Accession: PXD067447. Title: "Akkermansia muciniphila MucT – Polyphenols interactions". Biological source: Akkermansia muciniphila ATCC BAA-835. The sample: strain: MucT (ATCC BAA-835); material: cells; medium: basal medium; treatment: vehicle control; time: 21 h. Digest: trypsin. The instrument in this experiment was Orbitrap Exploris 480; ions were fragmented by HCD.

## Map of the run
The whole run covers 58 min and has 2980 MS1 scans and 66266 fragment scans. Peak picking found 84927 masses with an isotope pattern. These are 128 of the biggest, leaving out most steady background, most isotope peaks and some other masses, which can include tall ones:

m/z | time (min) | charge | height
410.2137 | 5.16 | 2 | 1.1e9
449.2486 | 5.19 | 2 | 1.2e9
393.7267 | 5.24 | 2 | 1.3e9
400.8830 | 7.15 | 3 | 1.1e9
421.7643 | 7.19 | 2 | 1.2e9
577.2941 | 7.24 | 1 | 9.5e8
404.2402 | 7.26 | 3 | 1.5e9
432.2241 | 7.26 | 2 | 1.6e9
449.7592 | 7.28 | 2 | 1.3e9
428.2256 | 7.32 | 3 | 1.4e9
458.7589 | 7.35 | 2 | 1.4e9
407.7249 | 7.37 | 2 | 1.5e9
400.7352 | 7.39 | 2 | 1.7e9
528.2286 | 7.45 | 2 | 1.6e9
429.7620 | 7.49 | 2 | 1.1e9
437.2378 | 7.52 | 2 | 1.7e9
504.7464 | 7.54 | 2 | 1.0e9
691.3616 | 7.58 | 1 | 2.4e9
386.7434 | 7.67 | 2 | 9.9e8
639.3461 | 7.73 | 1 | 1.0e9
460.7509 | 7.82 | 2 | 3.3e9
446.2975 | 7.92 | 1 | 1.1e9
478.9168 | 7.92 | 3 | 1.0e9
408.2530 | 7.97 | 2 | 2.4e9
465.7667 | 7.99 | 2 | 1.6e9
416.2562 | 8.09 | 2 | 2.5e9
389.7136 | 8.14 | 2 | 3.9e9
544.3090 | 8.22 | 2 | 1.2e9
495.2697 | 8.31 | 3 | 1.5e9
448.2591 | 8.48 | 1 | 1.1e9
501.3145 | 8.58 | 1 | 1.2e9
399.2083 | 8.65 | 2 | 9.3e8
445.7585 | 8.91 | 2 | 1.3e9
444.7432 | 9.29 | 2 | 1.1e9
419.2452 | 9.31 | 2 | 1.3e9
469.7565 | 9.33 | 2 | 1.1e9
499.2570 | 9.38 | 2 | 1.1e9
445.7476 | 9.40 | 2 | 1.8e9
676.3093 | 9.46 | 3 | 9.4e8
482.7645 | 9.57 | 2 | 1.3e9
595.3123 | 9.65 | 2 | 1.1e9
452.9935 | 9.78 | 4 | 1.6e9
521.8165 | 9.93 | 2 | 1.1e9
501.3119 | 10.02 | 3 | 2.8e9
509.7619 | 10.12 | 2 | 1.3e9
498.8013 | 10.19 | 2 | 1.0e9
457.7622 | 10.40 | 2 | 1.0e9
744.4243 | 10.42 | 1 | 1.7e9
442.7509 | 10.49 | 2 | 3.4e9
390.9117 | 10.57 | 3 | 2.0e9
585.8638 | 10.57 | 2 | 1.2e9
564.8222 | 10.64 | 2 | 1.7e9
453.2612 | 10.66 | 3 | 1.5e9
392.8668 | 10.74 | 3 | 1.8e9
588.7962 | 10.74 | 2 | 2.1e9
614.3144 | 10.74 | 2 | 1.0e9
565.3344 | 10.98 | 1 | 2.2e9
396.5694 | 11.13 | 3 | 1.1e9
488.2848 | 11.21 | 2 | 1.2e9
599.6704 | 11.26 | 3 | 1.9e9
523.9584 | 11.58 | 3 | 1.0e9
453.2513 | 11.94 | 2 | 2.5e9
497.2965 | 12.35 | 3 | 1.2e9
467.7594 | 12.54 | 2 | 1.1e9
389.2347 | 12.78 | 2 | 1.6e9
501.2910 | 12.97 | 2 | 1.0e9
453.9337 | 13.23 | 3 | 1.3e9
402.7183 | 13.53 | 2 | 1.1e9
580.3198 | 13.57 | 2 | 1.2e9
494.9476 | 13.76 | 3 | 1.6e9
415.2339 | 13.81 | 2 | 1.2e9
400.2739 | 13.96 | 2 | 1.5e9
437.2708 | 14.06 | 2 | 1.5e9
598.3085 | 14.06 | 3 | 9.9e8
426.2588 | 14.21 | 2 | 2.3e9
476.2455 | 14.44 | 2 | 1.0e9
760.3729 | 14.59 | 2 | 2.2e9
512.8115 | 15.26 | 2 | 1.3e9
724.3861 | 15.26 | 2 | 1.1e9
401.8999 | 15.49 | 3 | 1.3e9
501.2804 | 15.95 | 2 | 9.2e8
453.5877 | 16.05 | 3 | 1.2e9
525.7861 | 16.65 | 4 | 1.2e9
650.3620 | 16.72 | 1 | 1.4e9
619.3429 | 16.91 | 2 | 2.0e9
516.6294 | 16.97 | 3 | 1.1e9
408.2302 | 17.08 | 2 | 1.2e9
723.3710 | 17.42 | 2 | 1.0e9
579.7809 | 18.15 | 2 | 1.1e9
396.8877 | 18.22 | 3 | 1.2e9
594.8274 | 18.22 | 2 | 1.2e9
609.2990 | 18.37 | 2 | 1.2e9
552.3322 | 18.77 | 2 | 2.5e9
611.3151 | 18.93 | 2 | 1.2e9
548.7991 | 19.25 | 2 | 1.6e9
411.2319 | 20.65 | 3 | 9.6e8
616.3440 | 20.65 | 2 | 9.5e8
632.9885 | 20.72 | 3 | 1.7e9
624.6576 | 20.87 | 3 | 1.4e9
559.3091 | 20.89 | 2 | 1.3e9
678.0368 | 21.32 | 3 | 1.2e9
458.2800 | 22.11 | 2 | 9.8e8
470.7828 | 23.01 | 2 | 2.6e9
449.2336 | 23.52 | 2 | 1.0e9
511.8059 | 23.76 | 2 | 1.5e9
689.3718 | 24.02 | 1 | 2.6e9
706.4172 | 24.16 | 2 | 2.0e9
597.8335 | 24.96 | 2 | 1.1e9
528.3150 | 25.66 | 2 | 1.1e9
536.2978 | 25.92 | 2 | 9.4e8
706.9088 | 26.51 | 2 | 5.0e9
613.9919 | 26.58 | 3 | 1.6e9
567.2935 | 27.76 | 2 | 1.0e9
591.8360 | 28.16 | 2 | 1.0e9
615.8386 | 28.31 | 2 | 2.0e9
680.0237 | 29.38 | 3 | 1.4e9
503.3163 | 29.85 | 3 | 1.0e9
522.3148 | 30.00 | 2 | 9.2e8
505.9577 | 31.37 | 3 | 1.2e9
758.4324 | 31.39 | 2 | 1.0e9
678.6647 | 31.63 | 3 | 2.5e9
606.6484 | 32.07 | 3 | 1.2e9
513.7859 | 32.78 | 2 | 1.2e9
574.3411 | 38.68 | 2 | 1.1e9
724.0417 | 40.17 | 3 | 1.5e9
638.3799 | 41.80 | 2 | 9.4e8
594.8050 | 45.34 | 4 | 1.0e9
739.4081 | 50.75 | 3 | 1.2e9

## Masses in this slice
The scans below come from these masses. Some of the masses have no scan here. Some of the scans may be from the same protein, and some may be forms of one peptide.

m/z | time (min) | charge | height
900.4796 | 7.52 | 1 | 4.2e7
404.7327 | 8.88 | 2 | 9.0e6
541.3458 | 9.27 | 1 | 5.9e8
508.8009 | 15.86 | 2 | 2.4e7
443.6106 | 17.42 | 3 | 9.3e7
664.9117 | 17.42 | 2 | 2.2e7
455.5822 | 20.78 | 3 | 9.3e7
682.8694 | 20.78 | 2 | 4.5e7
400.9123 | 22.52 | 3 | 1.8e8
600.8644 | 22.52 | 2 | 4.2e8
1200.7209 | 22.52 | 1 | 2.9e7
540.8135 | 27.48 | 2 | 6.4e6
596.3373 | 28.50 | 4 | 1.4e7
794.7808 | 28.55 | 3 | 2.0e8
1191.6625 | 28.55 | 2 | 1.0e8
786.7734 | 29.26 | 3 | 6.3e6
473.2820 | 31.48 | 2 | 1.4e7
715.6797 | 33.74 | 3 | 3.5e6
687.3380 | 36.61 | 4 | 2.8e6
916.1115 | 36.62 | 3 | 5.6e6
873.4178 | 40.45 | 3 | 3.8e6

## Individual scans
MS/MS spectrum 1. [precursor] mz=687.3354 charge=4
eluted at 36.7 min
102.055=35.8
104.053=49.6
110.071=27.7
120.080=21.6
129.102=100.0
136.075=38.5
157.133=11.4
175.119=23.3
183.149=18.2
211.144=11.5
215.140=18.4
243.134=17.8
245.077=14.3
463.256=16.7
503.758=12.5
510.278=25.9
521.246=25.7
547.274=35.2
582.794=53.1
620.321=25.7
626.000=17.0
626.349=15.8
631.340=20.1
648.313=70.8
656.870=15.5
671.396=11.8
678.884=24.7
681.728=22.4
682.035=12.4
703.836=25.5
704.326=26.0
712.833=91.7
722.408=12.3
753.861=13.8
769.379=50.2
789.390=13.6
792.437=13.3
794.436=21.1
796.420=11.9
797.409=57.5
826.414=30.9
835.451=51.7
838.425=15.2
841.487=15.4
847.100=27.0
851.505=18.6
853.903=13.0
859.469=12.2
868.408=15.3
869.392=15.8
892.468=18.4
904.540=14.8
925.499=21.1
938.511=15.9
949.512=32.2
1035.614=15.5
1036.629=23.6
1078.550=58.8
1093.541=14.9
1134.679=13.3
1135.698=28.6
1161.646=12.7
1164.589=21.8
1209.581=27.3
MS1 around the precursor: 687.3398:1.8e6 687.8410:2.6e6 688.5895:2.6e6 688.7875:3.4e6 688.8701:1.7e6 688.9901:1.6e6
Identified fragments: 175.119 [y1+ +R], 521.246 [y4+ +MQS], 620.321 [y5+ +V], 835.451 [y7+ +SK], 892.468 [y8+ +G], 503.758 [y9++ +N], 1093.541 [y10+ +S], 547.274 [y10++], 1164.589 [y11+ +A], 582.794 [y11++], 648.313 [y12++ +M], 712.833 [y13++ +E], 769.379 [y14++ +L], 949.512 [b8+], 1078.550 [b9+ +E], 1209.581 [b10+ +M], 703.836 [y13-H2O++], 704.326 [y13-NH3++], 215.140 [int TL], 243.134 [int LE], 245.077 [int DE], 102.055 [E immonium], 104.053 [M immonium], 136.075 [Y immonium]
Peptide matches: {"KIQTLSYDEMLEMASNGSKVMQSR": "confident, 99%"}
From: Aspartokinase (Amuc_1965, B2UNR2)
Probably co-isolated: RPELLLELAVKGMVPHTR, 3+, precursor 687.07. Ions: 510.278 [y4+], 797.409 [y7+], 925.499 [y8+], 1035.614 [b9+]

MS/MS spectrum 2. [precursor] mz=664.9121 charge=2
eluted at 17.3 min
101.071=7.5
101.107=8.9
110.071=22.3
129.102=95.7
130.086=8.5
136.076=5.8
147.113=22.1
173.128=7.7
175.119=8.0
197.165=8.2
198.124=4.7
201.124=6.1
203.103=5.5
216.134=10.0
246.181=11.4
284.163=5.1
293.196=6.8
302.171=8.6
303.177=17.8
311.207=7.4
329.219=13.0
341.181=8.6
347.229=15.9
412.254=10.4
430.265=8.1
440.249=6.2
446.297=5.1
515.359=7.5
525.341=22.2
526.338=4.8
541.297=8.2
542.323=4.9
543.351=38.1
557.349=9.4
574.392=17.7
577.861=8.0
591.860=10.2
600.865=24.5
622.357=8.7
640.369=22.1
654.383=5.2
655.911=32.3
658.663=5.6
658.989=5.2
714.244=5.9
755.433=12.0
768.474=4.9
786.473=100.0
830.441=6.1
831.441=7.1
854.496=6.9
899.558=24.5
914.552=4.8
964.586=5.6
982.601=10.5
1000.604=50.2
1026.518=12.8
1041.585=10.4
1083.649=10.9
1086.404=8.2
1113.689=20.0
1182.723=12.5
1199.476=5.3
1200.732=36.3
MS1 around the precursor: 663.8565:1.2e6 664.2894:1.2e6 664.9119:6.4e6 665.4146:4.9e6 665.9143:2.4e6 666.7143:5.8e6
Identified fragments: 147.113 [y1+ +K], 246.181 [y2+ +V], 347.229 [y3+ +T], 446.297 [y4+ +V], 574.392 [y5+ +K], 786.473 [y7+ +PD], 899.558 [y8+ +L], 1000.604 [y9+ +T], 1113.689 [y10+ +I], 557.349 [y10++], 1200.732 [y11+ +S], 600.865 [y11++], 216.134 [b2+ +KS], 329.219 [b3+ +I], 430.265 [b4+ +T], 543.351 [b5+ +L], 755.433 [b7+ +PD], 982.601 [b9+ +KV], 1083.649 [b10+ +T], 542.323 [b10++], 591.860 [b11++ +V], 129.102 [y1-H2O+], 130.086 [y1-NH3+], 198.124 [b2-H2O+], 311.207 [b3-H2O+], 412.254 [b4-H2O+], 525.341 [b5-H2O+], 964.586 [b9-H2O+], 101.107 [a1+], 515.359 [a5+], 655.911 [precursor-H2O++], 173.128 [int SI-CO], 201.124 [int SI], 284.163 [int SIT-H2O], 302.171 [int SIT], 341.181 [int PDK], 440.249 [int PDKV], 541.297 [int PDKVT], 640.369 [int PDKVTV]
Peptide matches: {"KSITLPDKVTVK": "confident, 99%"}
From: Large ribosomal subunit protein uL6 (rplF, B2UQM5)

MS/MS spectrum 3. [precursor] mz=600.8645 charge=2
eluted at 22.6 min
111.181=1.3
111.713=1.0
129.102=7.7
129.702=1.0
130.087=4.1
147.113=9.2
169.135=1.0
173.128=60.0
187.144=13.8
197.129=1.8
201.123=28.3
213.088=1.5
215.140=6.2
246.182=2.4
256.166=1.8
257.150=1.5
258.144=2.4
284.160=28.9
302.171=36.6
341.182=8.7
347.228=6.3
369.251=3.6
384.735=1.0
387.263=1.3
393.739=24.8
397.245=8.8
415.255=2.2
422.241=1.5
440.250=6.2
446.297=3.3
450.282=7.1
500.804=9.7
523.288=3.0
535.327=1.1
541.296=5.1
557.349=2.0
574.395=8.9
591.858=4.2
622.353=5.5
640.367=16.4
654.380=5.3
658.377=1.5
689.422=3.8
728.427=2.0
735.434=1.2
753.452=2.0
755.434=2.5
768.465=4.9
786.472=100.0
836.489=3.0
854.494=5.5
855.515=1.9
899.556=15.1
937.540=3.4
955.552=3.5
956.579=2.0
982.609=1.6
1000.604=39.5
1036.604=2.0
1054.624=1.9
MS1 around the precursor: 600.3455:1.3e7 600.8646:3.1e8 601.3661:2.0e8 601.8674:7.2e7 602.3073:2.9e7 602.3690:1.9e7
Against scan 2, this peptide measures about 128.10 Da lighter. Recurring here: that scan's y2+, y3+, y4+, y5+, y7+, y8+, y9+ and y10++. Moved by the same mass: scan 2's b3+ to 201.123 (b2+ here), b4+ to 302.171 (b3+ here), b5+ to 415.255 (b4+ here), b9+ to 854.494 (b8+ here), b10+ to 955.552 (b9+ here).
Identified fragments: 147.113 [y1+ +K], 246.182 [y2+ +V], 347.228 [y3+ +T], 446.297 [y4+ +V], 574.395 [y5+ +K], 689.422 [y6+ +D], 786.472 [y7+ +P], 393.739 [y7++], 899.556 [y8+ +L], 450.282 [y8++], 1000.604 [y9+ +T], 500.804 [y9++], 557.349 [y10++ +I], 201.123 [b2+ +SI], 302.171 [b3+ +T], 415.255 [b4+ +L], 755.434 [b7+ +PDK], 854.494 [b8+ +V], 955.552 [b9+ +T], 1054.624 [b10+ +V], 129.102 [y1-H2O+], 130.087 [y1-NH3+], 768.465 [y7-H2O+], 384.735 [y7-H2O++], 284.160 [b3-H2O+], 397.245 [b4-H2O+], 836.489 [b8-H2O+], 937.540 [b9-H2O+], 1036.604 [b10-H2O+], 173.128 [a2+], 387.263 [a4+], 591.858 [precursor-H2O++], 187.144 [int IT-CO], 197.129 [int IT-H2O], 213.088 [int PD], 215.140 [int IT], 341.182 [int PDK], 440.250 [int PDKV], 541.296 [int PDKVT], 640.367 [int PDKVTV]
Peptide matches: {"SITLPDKVTVK": "confident, 99%"}
From: Large ribosomal subunit protein uL6 (rplF, B2UQM5)

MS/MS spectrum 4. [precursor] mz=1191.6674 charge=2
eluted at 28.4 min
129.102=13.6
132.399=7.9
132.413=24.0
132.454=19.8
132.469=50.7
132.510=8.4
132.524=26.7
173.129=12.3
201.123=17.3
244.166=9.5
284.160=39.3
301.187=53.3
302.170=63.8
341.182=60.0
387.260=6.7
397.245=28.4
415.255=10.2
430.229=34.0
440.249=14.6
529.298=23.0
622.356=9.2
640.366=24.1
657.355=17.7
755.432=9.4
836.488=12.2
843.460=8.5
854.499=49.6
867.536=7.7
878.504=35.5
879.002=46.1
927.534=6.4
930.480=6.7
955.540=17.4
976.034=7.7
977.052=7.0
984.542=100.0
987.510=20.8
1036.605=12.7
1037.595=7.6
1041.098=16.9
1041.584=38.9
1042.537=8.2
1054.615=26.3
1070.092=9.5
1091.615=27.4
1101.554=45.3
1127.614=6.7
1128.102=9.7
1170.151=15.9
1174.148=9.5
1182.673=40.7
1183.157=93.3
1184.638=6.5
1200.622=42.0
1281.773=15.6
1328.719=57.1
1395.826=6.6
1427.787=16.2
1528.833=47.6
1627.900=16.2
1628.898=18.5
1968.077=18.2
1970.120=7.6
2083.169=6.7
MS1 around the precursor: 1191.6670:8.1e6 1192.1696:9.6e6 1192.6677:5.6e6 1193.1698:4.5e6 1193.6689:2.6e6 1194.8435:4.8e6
Compared with scan 3, this peptide measures about 1181.61 Da heavier. Recurring here: that scan's b2+, b3+, b4+, b7+, b8+, b9+ and b10+. Moved by the same mass: scan 3's y1+ to 1328.719 (y13+ here), y2+ to 1427.787 (y14+ here), y3+ to 1528.833 (y15+ here), y4+ to 1627.900 (y16+ here), y7+ to 1968.077 (y19+ here).
Identified fragments: 244.166 [y2+ +PK], 301.187 [y3+ +G], 430.229 [y4+ +E], 529.298 [y5+ +V], 657.355 [y6+ +Q], 843.460 [y8+ +SV], 987.510 [y10+ +GS], 1101.554 [y11+ +N], 1200.622 [y12+ +V], 1328.719 [y13+ +K], 1427.787 [y14+ +V], 1528.833 [y15+ +T], 1627.900 [y16+ +V], 878.504 [y17++ +K], 1968.077 [y19+ +PD], 984.542 [y19++], 1091.615 [y21++ +TL], 201.123 [b2+ +SI], 302.170 [b3+ +T], 415.255 [b4+ +L], 755.432 [b7+ +PDK], 854.499 [b8+ +V], 955.540 [b9+ +T], 1054.615 [b10+ +V], 1281.773 [b12+ +KV], 1395.826 [b13+ +N], 977.052 [b19++], 1041.584 [b20++ +E], 1070.092 [b21++ +G], 129.102 [y1-H2O+], 976.034 [y19-NH3++], 284.160 [b3-H2O+], 397.245 [b4-H2O+], 836.488 [b8-H2O+], 1036.605 [b10-H2O+], 1037.595 [b10-NH3+], 173.129 [a2+], 387.260 [a4+], 1183.157 [precursor-NH3++], 341.182 [int PDK], 440.249 [int PDKV], 640.366 [int PDKVTV], 879.002 [y17++ isotope], 1628.898 [y16+ isotope]
Peptide matches: {"SITLPDKVTVKVNGSSVQVEGPK": "confident, 99%"}
From: Large ribosomal subunit protein uL6 (rplF, B2UQM5)

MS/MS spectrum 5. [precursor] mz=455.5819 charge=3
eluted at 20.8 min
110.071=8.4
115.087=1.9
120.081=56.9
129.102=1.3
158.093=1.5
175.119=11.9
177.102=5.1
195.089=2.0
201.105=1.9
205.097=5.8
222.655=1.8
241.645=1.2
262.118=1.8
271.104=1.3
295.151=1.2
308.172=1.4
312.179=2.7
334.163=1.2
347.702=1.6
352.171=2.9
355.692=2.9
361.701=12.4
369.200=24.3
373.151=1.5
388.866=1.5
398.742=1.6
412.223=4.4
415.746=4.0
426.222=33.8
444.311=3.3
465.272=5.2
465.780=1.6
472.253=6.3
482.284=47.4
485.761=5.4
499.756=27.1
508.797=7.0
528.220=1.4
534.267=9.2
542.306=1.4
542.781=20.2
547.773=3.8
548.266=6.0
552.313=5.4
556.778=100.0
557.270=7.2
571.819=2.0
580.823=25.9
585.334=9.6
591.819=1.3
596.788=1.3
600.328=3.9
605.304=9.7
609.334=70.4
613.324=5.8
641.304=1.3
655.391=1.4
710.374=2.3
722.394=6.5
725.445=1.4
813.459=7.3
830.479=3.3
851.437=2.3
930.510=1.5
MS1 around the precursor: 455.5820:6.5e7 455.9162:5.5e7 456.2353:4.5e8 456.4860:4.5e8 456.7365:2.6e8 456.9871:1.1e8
Identified fragments: 175.119 [y1+ +R], 222.655 [y3++ +RI], 830.479 [y7+], 415.746 [y7++], 508.797 [y9++ +SV], 552.313 [y10++ +S], 580.823 [y11++ +G], 609.334 [y12++ +G], 205.097 [b2+ +FG], 262.118 [b3+ +G], 158.093 [y1-NH3+], 542.306 [y4-NH3+], 655.391 [y5-NH3+], 813.459 [y7-NH3+], 571.819 [y11-H2O++], 600.328 [y12-H2O++], 177.102 [a2+], 120.081 [F immonium]
Peptide matches: {"FGGSSVGTIDRIR": "confident, 99%"}
From: Aspartokinase (Amuc_1965, B2UNR2)
Probably co-isolated: RVSELHEFNPMLGHR, 4+, precursor 456.23. Ions: 312.179 [y2+], 369.200 [y3+], 472.253 [b4+], 482.284 [y4+], 585.334 [b5+], 613.324 [y5+], 710.374 [y6+], 722.394 [b6+], 851.437 [b7+]

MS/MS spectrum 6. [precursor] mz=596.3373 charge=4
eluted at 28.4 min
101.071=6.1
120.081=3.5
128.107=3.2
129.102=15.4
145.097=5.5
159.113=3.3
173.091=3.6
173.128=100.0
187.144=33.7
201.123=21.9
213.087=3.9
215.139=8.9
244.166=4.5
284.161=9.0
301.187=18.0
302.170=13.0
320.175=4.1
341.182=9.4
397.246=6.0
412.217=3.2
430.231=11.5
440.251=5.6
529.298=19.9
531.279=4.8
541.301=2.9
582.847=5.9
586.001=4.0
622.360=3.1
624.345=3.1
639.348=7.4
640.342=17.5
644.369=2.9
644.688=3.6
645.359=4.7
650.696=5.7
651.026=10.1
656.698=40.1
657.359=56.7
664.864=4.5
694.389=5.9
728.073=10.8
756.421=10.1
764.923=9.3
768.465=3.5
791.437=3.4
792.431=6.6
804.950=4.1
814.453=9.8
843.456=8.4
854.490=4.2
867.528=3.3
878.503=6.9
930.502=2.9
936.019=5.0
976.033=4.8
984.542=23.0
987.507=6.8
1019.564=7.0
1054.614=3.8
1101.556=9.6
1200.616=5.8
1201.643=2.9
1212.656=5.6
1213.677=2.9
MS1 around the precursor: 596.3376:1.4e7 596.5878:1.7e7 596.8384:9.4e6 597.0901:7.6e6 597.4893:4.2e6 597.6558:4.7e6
The same neutral mass as scan 4, in a different charge state and at about the same time. The peaks in common include that scan's y5+, y6+, y8+, y10+, y11+, y12+, y17++ and y19++.
Identified fragments: 244.166 [y2+ +PK], 301.187 [y3+ +G], 430.231 [y4+ +E], 529.298 [y5+ +V], 657.359 [y6+ +Q], 756.421 [y7+ +V], 843.456 [y8+ +S], 930.502 [y9+ +S], 987.507 [y10+ +G], 1101.556 [y11+ +N], 1200.616 [y12+ +V], 664.864 [y13++ +K], 764.923 [y15++ +TV], 814.453 [y16++ +V], 878.503 [y17++ +K], 586.001 [y17+++], 936.019 [y18++ +D], 624.345 [y18+++], 984.542 [y19++ +P], 656.698 [y19+++], 694.389 [y20+++ +L], 728.073 [y21+++ +T], 201.123 [b2+ +SI], 302.170 [b3+ +T], 854.490 [b8+], 1054.614 [b10+ +TV], 129.102 [y1-H2O+], 412.217 [y4-H2O+], 639.348 [y6-H2O+], 320.175 [y6-H2O++], 976.033 [y19-NH3++], 284.161 [b3-H2O+], 397.246 [b4-H2O+], 582.847 [b11-H2O++], 804.950 [b16-H2O++], 173.128 [a2+], 187.144 [int IT-CO], 213.087 [int PD], 215.139 [int IT], 341.182 [int PDK], 440.251 [int PDKV], 541.301 [int PDKVT], 101.071 [Q immonium]
Peptide matches: {"SITLPDKVTVKVNGSSVQVEGPK": "confident, 99%"}
From: Large ribosomal subunit protein uL6 (rplF, B2UQM5)

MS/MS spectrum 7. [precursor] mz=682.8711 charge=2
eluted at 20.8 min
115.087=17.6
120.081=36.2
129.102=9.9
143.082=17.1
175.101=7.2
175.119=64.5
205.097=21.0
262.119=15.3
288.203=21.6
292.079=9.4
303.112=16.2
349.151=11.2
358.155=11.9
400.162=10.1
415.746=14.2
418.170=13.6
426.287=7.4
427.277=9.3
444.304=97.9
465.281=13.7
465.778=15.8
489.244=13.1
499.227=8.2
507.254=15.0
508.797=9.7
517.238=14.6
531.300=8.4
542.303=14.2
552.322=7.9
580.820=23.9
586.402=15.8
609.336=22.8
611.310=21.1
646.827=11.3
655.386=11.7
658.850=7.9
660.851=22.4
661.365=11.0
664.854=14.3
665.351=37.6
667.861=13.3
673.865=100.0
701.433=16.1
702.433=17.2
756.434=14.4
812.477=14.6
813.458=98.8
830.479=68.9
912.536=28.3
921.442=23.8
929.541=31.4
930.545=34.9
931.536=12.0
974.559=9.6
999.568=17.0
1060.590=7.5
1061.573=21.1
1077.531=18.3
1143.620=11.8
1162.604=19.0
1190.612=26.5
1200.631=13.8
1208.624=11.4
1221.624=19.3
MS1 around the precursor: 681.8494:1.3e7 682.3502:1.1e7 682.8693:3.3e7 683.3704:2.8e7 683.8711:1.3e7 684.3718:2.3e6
Same neutral mass as scan 5, in a different charge state and at about the same time. Shared peaks include that scan's b2+, b3+, y1+, y7+, y7++, y9++, y11++ and y12++.
Identified fragments: 175.119 [y1+ +R], 288.203 [y2+ +I], 444.304 [y3+ +R], 830.479 [y7+], 415.746 [y7++], 929.541 [y8+ +V], 465.281 [y8++], 508.797 [y9++ +S], 580.820 [y11++ +GS], 609.336 [y12++ +G], 205.097 [b2+ +FG], 262.119 [b3+ +G], 349.151 [b4+ +S], 921.442 [b10+], 1077.531 [b11+ +R], 1190.612 [b12+ +I], 427.277 [y3-NH3+], 542.303 [y4-NH3+], 655.386 [y5-NH3+], 756.434 [y6-NH3+], 812.477 [y7-H2O+], 813.458 [y7-NH3+], 912.536 [y8-NH3+], 999.568 [y9-NH3+], 1143.620 [y11-NH3+], 1200.631 [y12-NH3+], 418.170 [b5-H2O+], 517.238 [b6-H2O+], 673.865 [precursor-H2O++], 120.081 [F immonium], 930.545 [y8+ isotope]
Peptide matches: {"FGGSSVGTIDRIR": "confident, 99%"}
From: Aspartokinase (Amuc_1965, B2UNR2)

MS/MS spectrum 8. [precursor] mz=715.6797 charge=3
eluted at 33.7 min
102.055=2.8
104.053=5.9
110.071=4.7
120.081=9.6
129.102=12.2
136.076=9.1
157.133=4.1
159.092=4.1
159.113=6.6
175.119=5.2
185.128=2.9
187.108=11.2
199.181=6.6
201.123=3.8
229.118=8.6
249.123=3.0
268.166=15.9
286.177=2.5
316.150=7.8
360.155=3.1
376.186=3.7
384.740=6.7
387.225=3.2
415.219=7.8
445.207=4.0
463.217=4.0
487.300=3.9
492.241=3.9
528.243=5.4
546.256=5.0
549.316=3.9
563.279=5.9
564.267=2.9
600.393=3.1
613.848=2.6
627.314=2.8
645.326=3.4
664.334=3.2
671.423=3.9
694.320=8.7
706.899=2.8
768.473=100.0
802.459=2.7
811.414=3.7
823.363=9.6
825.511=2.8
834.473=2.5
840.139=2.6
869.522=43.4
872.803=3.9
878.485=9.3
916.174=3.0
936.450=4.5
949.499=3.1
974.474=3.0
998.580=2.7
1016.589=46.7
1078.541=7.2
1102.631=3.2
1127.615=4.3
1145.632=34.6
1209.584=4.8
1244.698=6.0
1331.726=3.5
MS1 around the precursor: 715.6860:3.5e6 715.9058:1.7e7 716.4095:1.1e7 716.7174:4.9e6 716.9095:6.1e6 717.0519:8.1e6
Against scan 1, the neutral mass is about 601.30 Da lighter. Shared peaks include that scan's b8+, b9+ and b10+. Shifted by that mass: scan 1's y10+ to 492.241 (y5+ here).
Identified fragments: 492.241 [y5+], 563.279 [y6+ +A], 694.320 [y7+ +M], 823.363 [y8+ +E], 936.450 [y9+ +L], 834.473 [b7+], 949.499 [b8+ +D], 1078.541 [b9+ +E], 1209.584 [b10+ +M], 129.102 [y1-H2O+], 546.256 [y6-NH3+], 102.055 [E immonium], 104.053 [M immonium], 136.076 [Y immonium]
Peptide matches: {"KIQTLSYDEMLEMASNGSK": "fairly confident, 90%"}
From: Aspartokinase (Amuc_1965, B2UNR2)
Probably co-isolated: VSVEFTPALQIAR, 2+, precursor 715.91. Ions: 175.119 [y1+], 187.108 [b2+], 286.177 [b3+], 415.219 [b4+], 487.300 [y4+], 671.423 [y6+], 768.473 [y7+], 869.522 [y8+], 1016.589 [y9+], 1145.632 [y10+], 1244.698 [y11+], 1331.726 [y12+]

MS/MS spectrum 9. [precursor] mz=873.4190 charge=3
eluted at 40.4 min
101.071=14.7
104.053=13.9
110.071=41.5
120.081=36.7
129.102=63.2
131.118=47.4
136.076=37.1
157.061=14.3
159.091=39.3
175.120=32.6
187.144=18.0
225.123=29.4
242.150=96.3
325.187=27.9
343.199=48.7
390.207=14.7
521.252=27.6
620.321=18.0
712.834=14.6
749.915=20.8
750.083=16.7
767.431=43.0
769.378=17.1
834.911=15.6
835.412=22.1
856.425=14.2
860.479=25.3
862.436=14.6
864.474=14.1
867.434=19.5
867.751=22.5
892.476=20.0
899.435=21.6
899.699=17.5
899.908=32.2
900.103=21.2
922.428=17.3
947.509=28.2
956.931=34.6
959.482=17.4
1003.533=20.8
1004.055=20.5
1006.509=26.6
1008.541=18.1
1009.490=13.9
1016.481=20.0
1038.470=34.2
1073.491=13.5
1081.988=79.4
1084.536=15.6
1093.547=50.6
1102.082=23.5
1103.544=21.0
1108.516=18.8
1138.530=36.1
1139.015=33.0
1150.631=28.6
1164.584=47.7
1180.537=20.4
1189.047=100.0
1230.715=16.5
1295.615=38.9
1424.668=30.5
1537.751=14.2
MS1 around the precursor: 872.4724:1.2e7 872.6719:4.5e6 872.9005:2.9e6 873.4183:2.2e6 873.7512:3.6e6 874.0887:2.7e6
Compared with scan 1, the neutral mass is about 128.08 Da lighter. Recurring here: scan 1's y1+, y4+, y5+, y8+, y10+, y11+, y13++ and y14++.
Identified fragments: 175.120 [y1+ +R], 390.207 [y3+ +QS], 521.252 [y4+ +M], 620.321 [y5+ +V], 892.476 [y8+ +GSK], 1006.509 [y9+ +N], 1093.547 [y10+ +S], 1164.584 [y11+ +A], 1295.615 [y12+ +M], 1424.668 [y13+ +E], 712.834 [y13++], 1537.751 [y14+ +L], 769.378 [y14++], 834.911 [y15++ +M], 899.435 [y16++ +E], 956.931 [y17++ +D], 1038.470 [y18++ +Y], 1081.988 [y19++ +S], 1138.530 [y20++ +L], 1189.047 [y21++ +T], 242.150 [b2+ +IQ], 343.199 [b3+ +T], 1180.537 [y21-NH3++], 225.123 [b2-NH3+], 325.187 [b3-H2O+], 867.751 [precursor-NH3+++], 101.071 [Q immonium], 104.053 [M immonium], 136.076 [Y immonium], 835.412 [y15++ isotope]
Peptide matches: {"IQTLSYDEMLEMASNGSKVMQSR": "confident, 99%"}
From: Aspartokinase (Amuc_1965, B2UNR2)

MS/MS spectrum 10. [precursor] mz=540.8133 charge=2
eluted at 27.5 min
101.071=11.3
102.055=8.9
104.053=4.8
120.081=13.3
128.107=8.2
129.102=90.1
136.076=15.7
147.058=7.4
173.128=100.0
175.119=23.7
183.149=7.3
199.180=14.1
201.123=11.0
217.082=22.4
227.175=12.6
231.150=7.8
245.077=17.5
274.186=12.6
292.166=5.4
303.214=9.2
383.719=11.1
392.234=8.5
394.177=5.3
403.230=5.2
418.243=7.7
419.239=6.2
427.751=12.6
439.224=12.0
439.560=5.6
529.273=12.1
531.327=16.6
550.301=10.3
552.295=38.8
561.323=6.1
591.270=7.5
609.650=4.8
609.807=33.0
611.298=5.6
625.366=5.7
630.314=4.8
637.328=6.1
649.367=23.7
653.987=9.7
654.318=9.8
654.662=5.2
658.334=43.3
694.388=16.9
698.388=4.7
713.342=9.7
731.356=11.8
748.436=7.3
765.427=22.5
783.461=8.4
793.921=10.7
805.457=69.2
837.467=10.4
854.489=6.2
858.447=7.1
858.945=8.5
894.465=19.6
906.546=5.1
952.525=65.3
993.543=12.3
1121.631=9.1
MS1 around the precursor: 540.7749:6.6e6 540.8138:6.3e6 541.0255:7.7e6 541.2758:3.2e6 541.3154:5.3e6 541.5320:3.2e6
Identified fragments: 175.119 [y1+ +R], 274.186 [y2+ +V], 403.230 [y3+ +E], 550.301 [y4+ +F], 649.367 [y5+ +V], 748.436 [y6+ +V], 805.457 [y7+ +G], 952.525 [y8+ +F], 531.327 [b5+], 102.055 [E immonium], 120.081 [F immonium]
Peptide matches: {"KFGVVFEVR": "confident, 99%"}
From: Aspartokinase (Amuc_1965, B2UNR2)

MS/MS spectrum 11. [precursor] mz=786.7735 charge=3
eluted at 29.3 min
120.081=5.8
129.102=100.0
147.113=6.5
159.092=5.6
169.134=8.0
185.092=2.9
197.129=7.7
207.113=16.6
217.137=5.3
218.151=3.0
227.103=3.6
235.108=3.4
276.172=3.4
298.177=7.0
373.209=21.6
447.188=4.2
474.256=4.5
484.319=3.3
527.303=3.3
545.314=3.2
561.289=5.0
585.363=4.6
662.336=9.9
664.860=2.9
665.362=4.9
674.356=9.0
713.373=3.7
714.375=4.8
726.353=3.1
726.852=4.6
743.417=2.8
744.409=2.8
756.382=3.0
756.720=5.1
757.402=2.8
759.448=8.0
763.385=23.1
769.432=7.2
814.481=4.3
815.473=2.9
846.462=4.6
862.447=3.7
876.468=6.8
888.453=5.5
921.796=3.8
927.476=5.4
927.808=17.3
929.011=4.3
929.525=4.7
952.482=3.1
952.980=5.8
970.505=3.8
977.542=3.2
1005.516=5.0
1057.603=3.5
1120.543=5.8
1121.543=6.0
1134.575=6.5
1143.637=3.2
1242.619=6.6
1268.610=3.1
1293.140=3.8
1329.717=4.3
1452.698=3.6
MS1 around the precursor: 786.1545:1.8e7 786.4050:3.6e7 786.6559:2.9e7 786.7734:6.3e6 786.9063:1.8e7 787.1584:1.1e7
Identified fragments: 147.113 [y1+ +K], 218.151 [y2+ +A], 815.473 [y15++], 929.011 [y17++ +NL], 1057.603 [y19++ +EK], 714.375 [b12++], 129.102 [y1-H2O+], 862.447 [b15-NH3++], 217.137 [a2+]
Peptide matches: {"MLEKNLIRANEDIVTVSTIAK": "fairly confident, 90%"}
From: Antitoxin SocA-like Panacea domain-containing protein (Amuc_0327, B2UMW1)
Probably co-isolated: SFKPVTPSNRYKVWPSFDEITTSTPEK, 4+, precursor 786.15. Ions: 235.108 [b2+], 373.209 [y3+], 474.256 [y4+], 561.289 [y5+], 662.336 [y6+], 763.385 [y7+], 876.468 [y8+], 1005.516 [y9+], 1120.543 [y10+]

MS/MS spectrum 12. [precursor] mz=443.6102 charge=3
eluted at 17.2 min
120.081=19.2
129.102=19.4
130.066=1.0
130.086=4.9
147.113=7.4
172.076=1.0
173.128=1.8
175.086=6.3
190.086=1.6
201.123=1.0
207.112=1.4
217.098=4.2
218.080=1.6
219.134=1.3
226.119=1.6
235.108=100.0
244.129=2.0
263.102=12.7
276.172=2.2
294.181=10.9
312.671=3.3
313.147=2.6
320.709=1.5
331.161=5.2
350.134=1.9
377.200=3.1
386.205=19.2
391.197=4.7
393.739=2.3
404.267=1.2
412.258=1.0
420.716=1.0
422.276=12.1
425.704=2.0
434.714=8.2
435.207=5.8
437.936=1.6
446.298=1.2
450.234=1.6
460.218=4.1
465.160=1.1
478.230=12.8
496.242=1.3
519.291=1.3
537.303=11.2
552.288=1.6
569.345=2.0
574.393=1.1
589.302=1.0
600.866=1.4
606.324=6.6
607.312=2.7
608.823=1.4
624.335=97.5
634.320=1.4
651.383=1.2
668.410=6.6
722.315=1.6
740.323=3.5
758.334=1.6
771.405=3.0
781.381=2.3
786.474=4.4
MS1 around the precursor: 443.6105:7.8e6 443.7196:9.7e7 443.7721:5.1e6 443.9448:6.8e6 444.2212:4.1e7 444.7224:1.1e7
Same neutral mass as scan 2, in a different charge state and at about the same time. Recurring here: scan 2's y1+, y4+, y5+, y7+ and y11++.
Identified fragments: 147.113 [y1+ +K], 446.298 [y4+ +VTV], 574.393 [y5+ +K], 786.474 [y7+ +PD], 393.739 [y7++], 600.866 [y11++], 320.709 [b6++], 129.102 [y1-H2O+], 130.086 [y1-NH3+], 412.258 [b4-H2O+], 437.936 [precursor-NH3+++]
Peptide matches: {"KSITLPDKVTVK": "fairly confident, 90%"}
From: Large ribosomal subunit protein uL6 (rplF, B2UQM5)
Probably co-isolated: DFSDKFK, 2+, precursor 443.72. Ions: 263.102 [b2+], 294.181 [y2+], 350.134 [b3+], 422.276 [y3+], 465.160 [b4+], 537.303 [y4+], 624.335 [y5+], 740.323 [b6+], 771.405 [y6+]

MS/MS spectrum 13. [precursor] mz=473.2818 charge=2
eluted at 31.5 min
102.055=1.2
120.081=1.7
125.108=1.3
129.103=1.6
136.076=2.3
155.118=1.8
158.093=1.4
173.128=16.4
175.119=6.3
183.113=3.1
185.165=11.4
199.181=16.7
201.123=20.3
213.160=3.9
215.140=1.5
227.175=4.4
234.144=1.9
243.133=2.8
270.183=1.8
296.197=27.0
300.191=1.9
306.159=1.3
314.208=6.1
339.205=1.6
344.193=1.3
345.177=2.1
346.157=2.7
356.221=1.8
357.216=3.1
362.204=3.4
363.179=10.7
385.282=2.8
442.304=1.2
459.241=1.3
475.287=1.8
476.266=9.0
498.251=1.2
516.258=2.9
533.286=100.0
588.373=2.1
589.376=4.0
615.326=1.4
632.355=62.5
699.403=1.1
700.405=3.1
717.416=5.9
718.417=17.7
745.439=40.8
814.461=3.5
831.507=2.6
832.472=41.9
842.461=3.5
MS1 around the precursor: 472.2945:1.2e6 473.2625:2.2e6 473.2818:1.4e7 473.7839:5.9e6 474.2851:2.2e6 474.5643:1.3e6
Identified fragments: 175.119 [y1+ +R], 306.159 [y2+ +M], 363.179 [y3+ +G], 476.266 [y4+ +I], 533.286 [y5+ +G], 632.355 [y6+ +V], 745.439 [y7+ +L], 832.472 [y8+ +S], 201.123 [b2+ +LS], 314.208 [b3+ +L], 158.093 [y1-NH3+], 346.157 [y3-NH3+], 459.241 [y4-NH3+], 516.258 [y5-NH3+], 615.326 [y6-NH3+], 814.461 [y8-H2O+], 183.113 [b2-H2O+], 296.197 [b3-H2O+], 173.128 [a2+], 185.165 [int LV-CO], 213.160 [int LV], 270.183 [int LVG], 300.191 [int SLV], 357.216 [int SLVG]
Peptide matches: {"LSLVGIGMR": "confident, 99%"}
From: Aspartokinase (Amuc_1965, B2UNR2)

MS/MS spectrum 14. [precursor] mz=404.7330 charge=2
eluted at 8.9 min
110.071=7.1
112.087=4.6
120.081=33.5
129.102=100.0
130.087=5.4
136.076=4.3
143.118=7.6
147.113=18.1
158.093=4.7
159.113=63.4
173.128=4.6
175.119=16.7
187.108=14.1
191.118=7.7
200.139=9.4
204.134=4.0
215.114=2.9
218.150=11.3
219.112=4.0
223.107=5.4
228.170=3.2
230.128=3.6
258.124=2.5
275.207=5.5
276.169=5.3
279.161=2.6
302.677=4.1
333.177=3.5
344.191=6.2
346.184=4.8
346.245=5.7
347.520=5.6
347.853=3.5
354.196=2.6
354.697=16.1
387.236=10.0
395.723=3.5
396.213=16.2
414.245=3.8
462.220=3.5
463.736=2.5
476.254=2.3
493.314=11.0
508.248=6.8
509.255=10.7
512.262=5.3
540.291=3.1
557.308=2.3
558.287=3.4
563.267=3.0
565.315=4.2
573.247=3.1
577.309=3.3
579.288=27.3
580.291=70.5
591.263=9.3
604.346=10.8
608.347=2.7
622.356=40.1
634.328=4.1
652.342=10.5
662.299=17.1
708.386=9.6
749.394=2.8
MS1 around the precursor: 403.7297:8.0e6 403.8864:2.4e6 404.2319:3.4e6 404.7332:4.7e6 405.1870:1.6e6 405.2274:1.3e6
Identified fragments: 147.113 [y1+ +K], 275.207 [y2+ +K], 346.245 [y3+ +A], 493.314 [y4+ +F], 622.356 [y5+ +E], 187.108 [b2+ +SV], 129.102 [y1-H2O+], 130.087 [y1-NH3+], 604.346 [y5-H2O+], 302.677 [y5-H2O++], 159.113 [a2+], 395.723 [precursor-H2O++], 476.254 [int EFAK], 120.081 [F immonium]
Peptide matches: {"SVEFAKK": "confident, 99%"}
From: Aspartokinase (Amuc_1965, B2UNR2)
Probably co-isolated: FAEEDAK, 2+, precursor 405.19. Ions: 218.150 [y2+], 219.112 [b2+], 333.177 [y3+], 462.220 [y4+], 591.263 [y5+], 662.299 [y6+]

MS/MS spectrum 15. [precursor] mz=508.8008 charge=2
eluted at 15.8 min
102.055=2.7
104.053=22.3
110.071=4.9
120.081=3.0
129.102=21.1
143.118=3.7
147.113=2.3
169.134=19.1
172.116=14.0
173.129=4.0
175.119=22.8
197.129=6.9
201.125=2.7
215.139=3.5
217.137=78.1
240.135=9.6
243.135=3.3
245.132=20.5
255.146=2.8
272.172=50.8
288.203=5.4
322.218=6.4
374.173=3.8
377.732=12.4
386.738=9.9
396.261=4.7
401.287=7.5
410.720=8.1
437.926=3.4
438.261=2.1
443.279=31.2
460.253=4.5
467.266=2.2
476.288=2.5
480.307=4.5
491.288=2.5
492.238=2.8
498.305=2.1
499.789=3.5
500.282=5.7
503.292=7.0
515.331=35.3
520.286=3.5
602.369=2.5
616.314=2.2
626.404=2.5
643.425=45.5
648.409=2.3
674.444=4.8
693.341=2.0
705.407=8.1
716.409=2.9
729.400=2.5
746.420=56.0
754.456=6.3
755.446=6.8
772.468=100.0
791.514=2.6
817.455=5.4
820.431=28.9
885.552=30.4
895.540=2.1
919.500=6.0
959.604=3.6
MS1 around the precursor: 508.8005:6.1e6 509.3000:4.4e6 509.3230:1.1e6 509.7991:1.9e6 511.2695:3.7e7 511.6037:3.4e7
Identified fragments: 175.119 [y1+ +R], 288.203 [y2+ +I], 401.287 [y3+ +L], 515.331 [y4+ +N], 643.425 [y5+ +K], 322.218 [y5++], 772.468 [y6+ +E], 386.738 [y6++], 885.552 [y7+ +L], 443.279 [y7++], 245.132 [b2+ +ML], 374.173 [b3+ +E], 616.314 [b5+ +KN], 729.400 [b6+ +L], 498.305 [y4-NH3+], 626.404 [y5-NH3+], 754.456 [y6-H2O+], 755.446 [y6-NH3+], 377.732 [y6-H2O++], 217.137 [a2+], 500.282 [precursor-NH3++], 215.139 [int LE-CO], 243.135 [int LE], 102.055 [E immonium], 104.053 [M immonium]
Peptide matches: {"MLEKNLIR": "confident, 99%"}
From: Antitoxin SocA-like Panacea domain-containing protein (Amuc_0327, B2UMW1)

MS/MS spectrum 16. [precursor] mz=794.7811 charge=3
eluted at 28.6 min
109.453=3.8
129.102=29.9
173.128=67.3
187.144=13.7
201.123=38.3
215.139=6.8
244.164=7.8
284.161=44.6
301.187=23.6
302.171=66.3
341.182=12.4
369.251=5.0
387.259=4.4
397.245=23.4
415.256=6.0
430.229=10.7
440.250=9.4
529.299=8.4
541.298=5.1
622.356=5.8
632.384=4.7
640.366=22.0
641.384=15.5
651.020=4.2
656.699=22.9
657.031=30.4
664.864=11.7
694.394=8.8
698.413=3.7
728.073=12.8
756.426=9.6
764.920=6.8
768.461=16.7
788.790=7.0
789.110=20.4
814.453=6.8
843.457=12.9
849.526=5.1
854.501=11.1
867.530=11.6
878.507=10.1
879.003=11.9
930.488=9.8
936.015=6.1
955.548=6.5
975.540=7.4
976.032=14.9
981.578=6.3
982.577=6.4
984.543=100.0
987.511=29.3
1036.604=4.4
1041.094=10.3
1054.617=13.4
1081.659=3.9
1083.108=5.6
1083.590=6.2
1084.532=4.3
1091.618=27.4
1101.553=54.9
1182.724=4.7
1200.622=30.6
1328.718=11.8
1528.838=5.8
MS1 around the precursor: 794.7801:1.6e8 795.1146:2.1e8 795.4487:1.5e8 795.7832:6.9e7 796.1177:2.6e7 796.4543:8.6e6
The same neutral mass as scan 4, at another charge and at about the same time. Recurring here: that scan's y10+, y11+, y12+, y13+, y15+, y17++, y19++ and y21++.
Identified fragments: 244.164 [y2+ +PK], 301.187 [y3+ +G], 430.229 [y4+ +E], 529.299 [y5+ +V], 756.426 [y7+ +VQ], 843.457 [y8+ +S], 930.488 [y9+ +S], 987.511 [y10+ +G], 1101.553 [y11+ +N], 1200.622 [y12+ +V], 1328.718 [y13+ +K], 664.864 [y13++], 1528.838 [y15+ +TV], 764.920 [y15++], 814.453 [y16++ +V], 878.507 [y17++ +K], 936.015 [y18++ +D], 984.543 [y19++ +P], 1041.094 [y20++ +L], 694.394 [y20+++], 1091.618 [y21++ +T], 728.073 [y21+++], 201.123 [b2+ +SI], 302.171 [b3+ +T], 415.256 [b4+ +L], 854.501 [b8+], 955.548 [b9+ +T], 1054.617 [b10+ +V], 698.413 [b13++ +KVN], 129.102 [y1-H2O+], 1084.532 [y11-NH3+], 975.540 [y19-H2O++], 976.032 [y19-NH3++], 284.161 [b3-H2O+], 397.245 [b4-H2O+], 1036.604 [b10-H2O+], 632.384 [b12-H2O++], 173.128 [a2+], 387.259 [a4+], 789.110 [precursor-NH3+++], 187.144 [int IT-CO], 215.139 [int IT], 341.182 [int PDK], 440.250 [int PDKV], 541.298 [int PDKVT], 640.366 [int PDKVTV], 879.003 [y17++ isotope]
Peptide matches: {"SITLPDKVTVKVNGSSVQVEGPK": "confident, 99%"}
From: Large ribosomal subunit protein uL6 (rplF, B2UQM5)

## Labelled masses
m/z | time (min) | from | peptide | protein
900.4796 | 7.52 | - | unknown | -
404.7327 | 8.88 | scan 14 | SVEFAKK | Aspartokinase (B2UNR2)
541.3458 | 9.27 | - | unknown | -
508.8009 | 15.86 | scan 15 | MLEKNLIR | Antitoxin SocA-like Panacea domain-containing protein (B2UMW1)
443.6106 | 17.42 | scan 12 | KSITLPDKVTVK | rplF
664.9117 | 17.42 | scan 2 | KSITLPDKVTVK | rplF
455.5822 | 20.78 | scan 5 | FGGSSVGTIDRIR | Aspartokinase (B2UNR2)
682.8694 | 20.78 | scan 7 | FGGSSVGTIDRIR | Aspartokinase (B2UNR2)
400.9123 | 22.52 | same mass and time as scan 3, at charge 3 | SITLPDKVTVK | rplF
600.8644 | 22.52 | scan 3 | SITLPDKVTVK | rplF
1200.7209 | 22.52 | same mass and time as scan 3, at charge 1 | SITLPDKVTVK | rplF
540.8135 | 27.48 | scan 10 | KFGVVFEVR | Aspartokinase (B2UNR2)
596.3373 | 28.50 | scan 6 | SITLPDKVTVKVNGSSVQVEGPK | rplF
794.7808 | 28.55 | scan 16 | SITLPDKVTVKVNGSSVQVEGPK | rplF
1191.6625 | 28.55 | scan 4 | SITLPDKVTVKVNGSSVQVEGPK | rplF
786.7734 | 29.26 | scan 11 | MLEKNLIRANEDIVTVSTIAK | Antitoxin SocA-like Panacea domain-containing protein (B2UMW1)
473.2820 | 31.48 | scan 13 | LSLVGIGMR | Aspartokinase (B2UNR2)
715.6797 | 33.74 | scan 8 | KIQTLSYDEMLEMASNGSK | Aspartokinase (B2UNR2)
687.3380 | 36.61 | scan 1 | KIQTLSYDEMLEMASNGSKVMQSR | Aspartokinase (B2UNR2)
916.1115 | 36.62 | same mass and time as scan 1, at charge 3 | KIQTLSYDEMLEMASNGSKVMQSR | Aspartokinase (B2UNR2)
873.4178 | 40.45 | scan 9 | IQTLSYDEMLEMASNGSKVMQSR | Aspartokinase (B2UNR2)

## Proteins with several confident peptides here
- Scans 1, 5, 7, 8, 9, 10, 13 and 14: 7 peptides of Aspartokinase (Amuc_1965, B2UNR2). These scans cover residues 8-20, 191-229 and 343-351 of its 405 residues.
- Scans 2, 3, 4, 6, 12 and 16: 3 peptides of Large ribosomal subunit protein uL6 (rplF, B2UQM5). These scans cover residues 7-30 of its 179 residues.
- Scans 11 and 15: 2 peptides of Antitoxin SocA-like Panacea domain-containing protein (Amuc_0327, B2UMW1). These scans cover residues 1-21 of its 195 residues.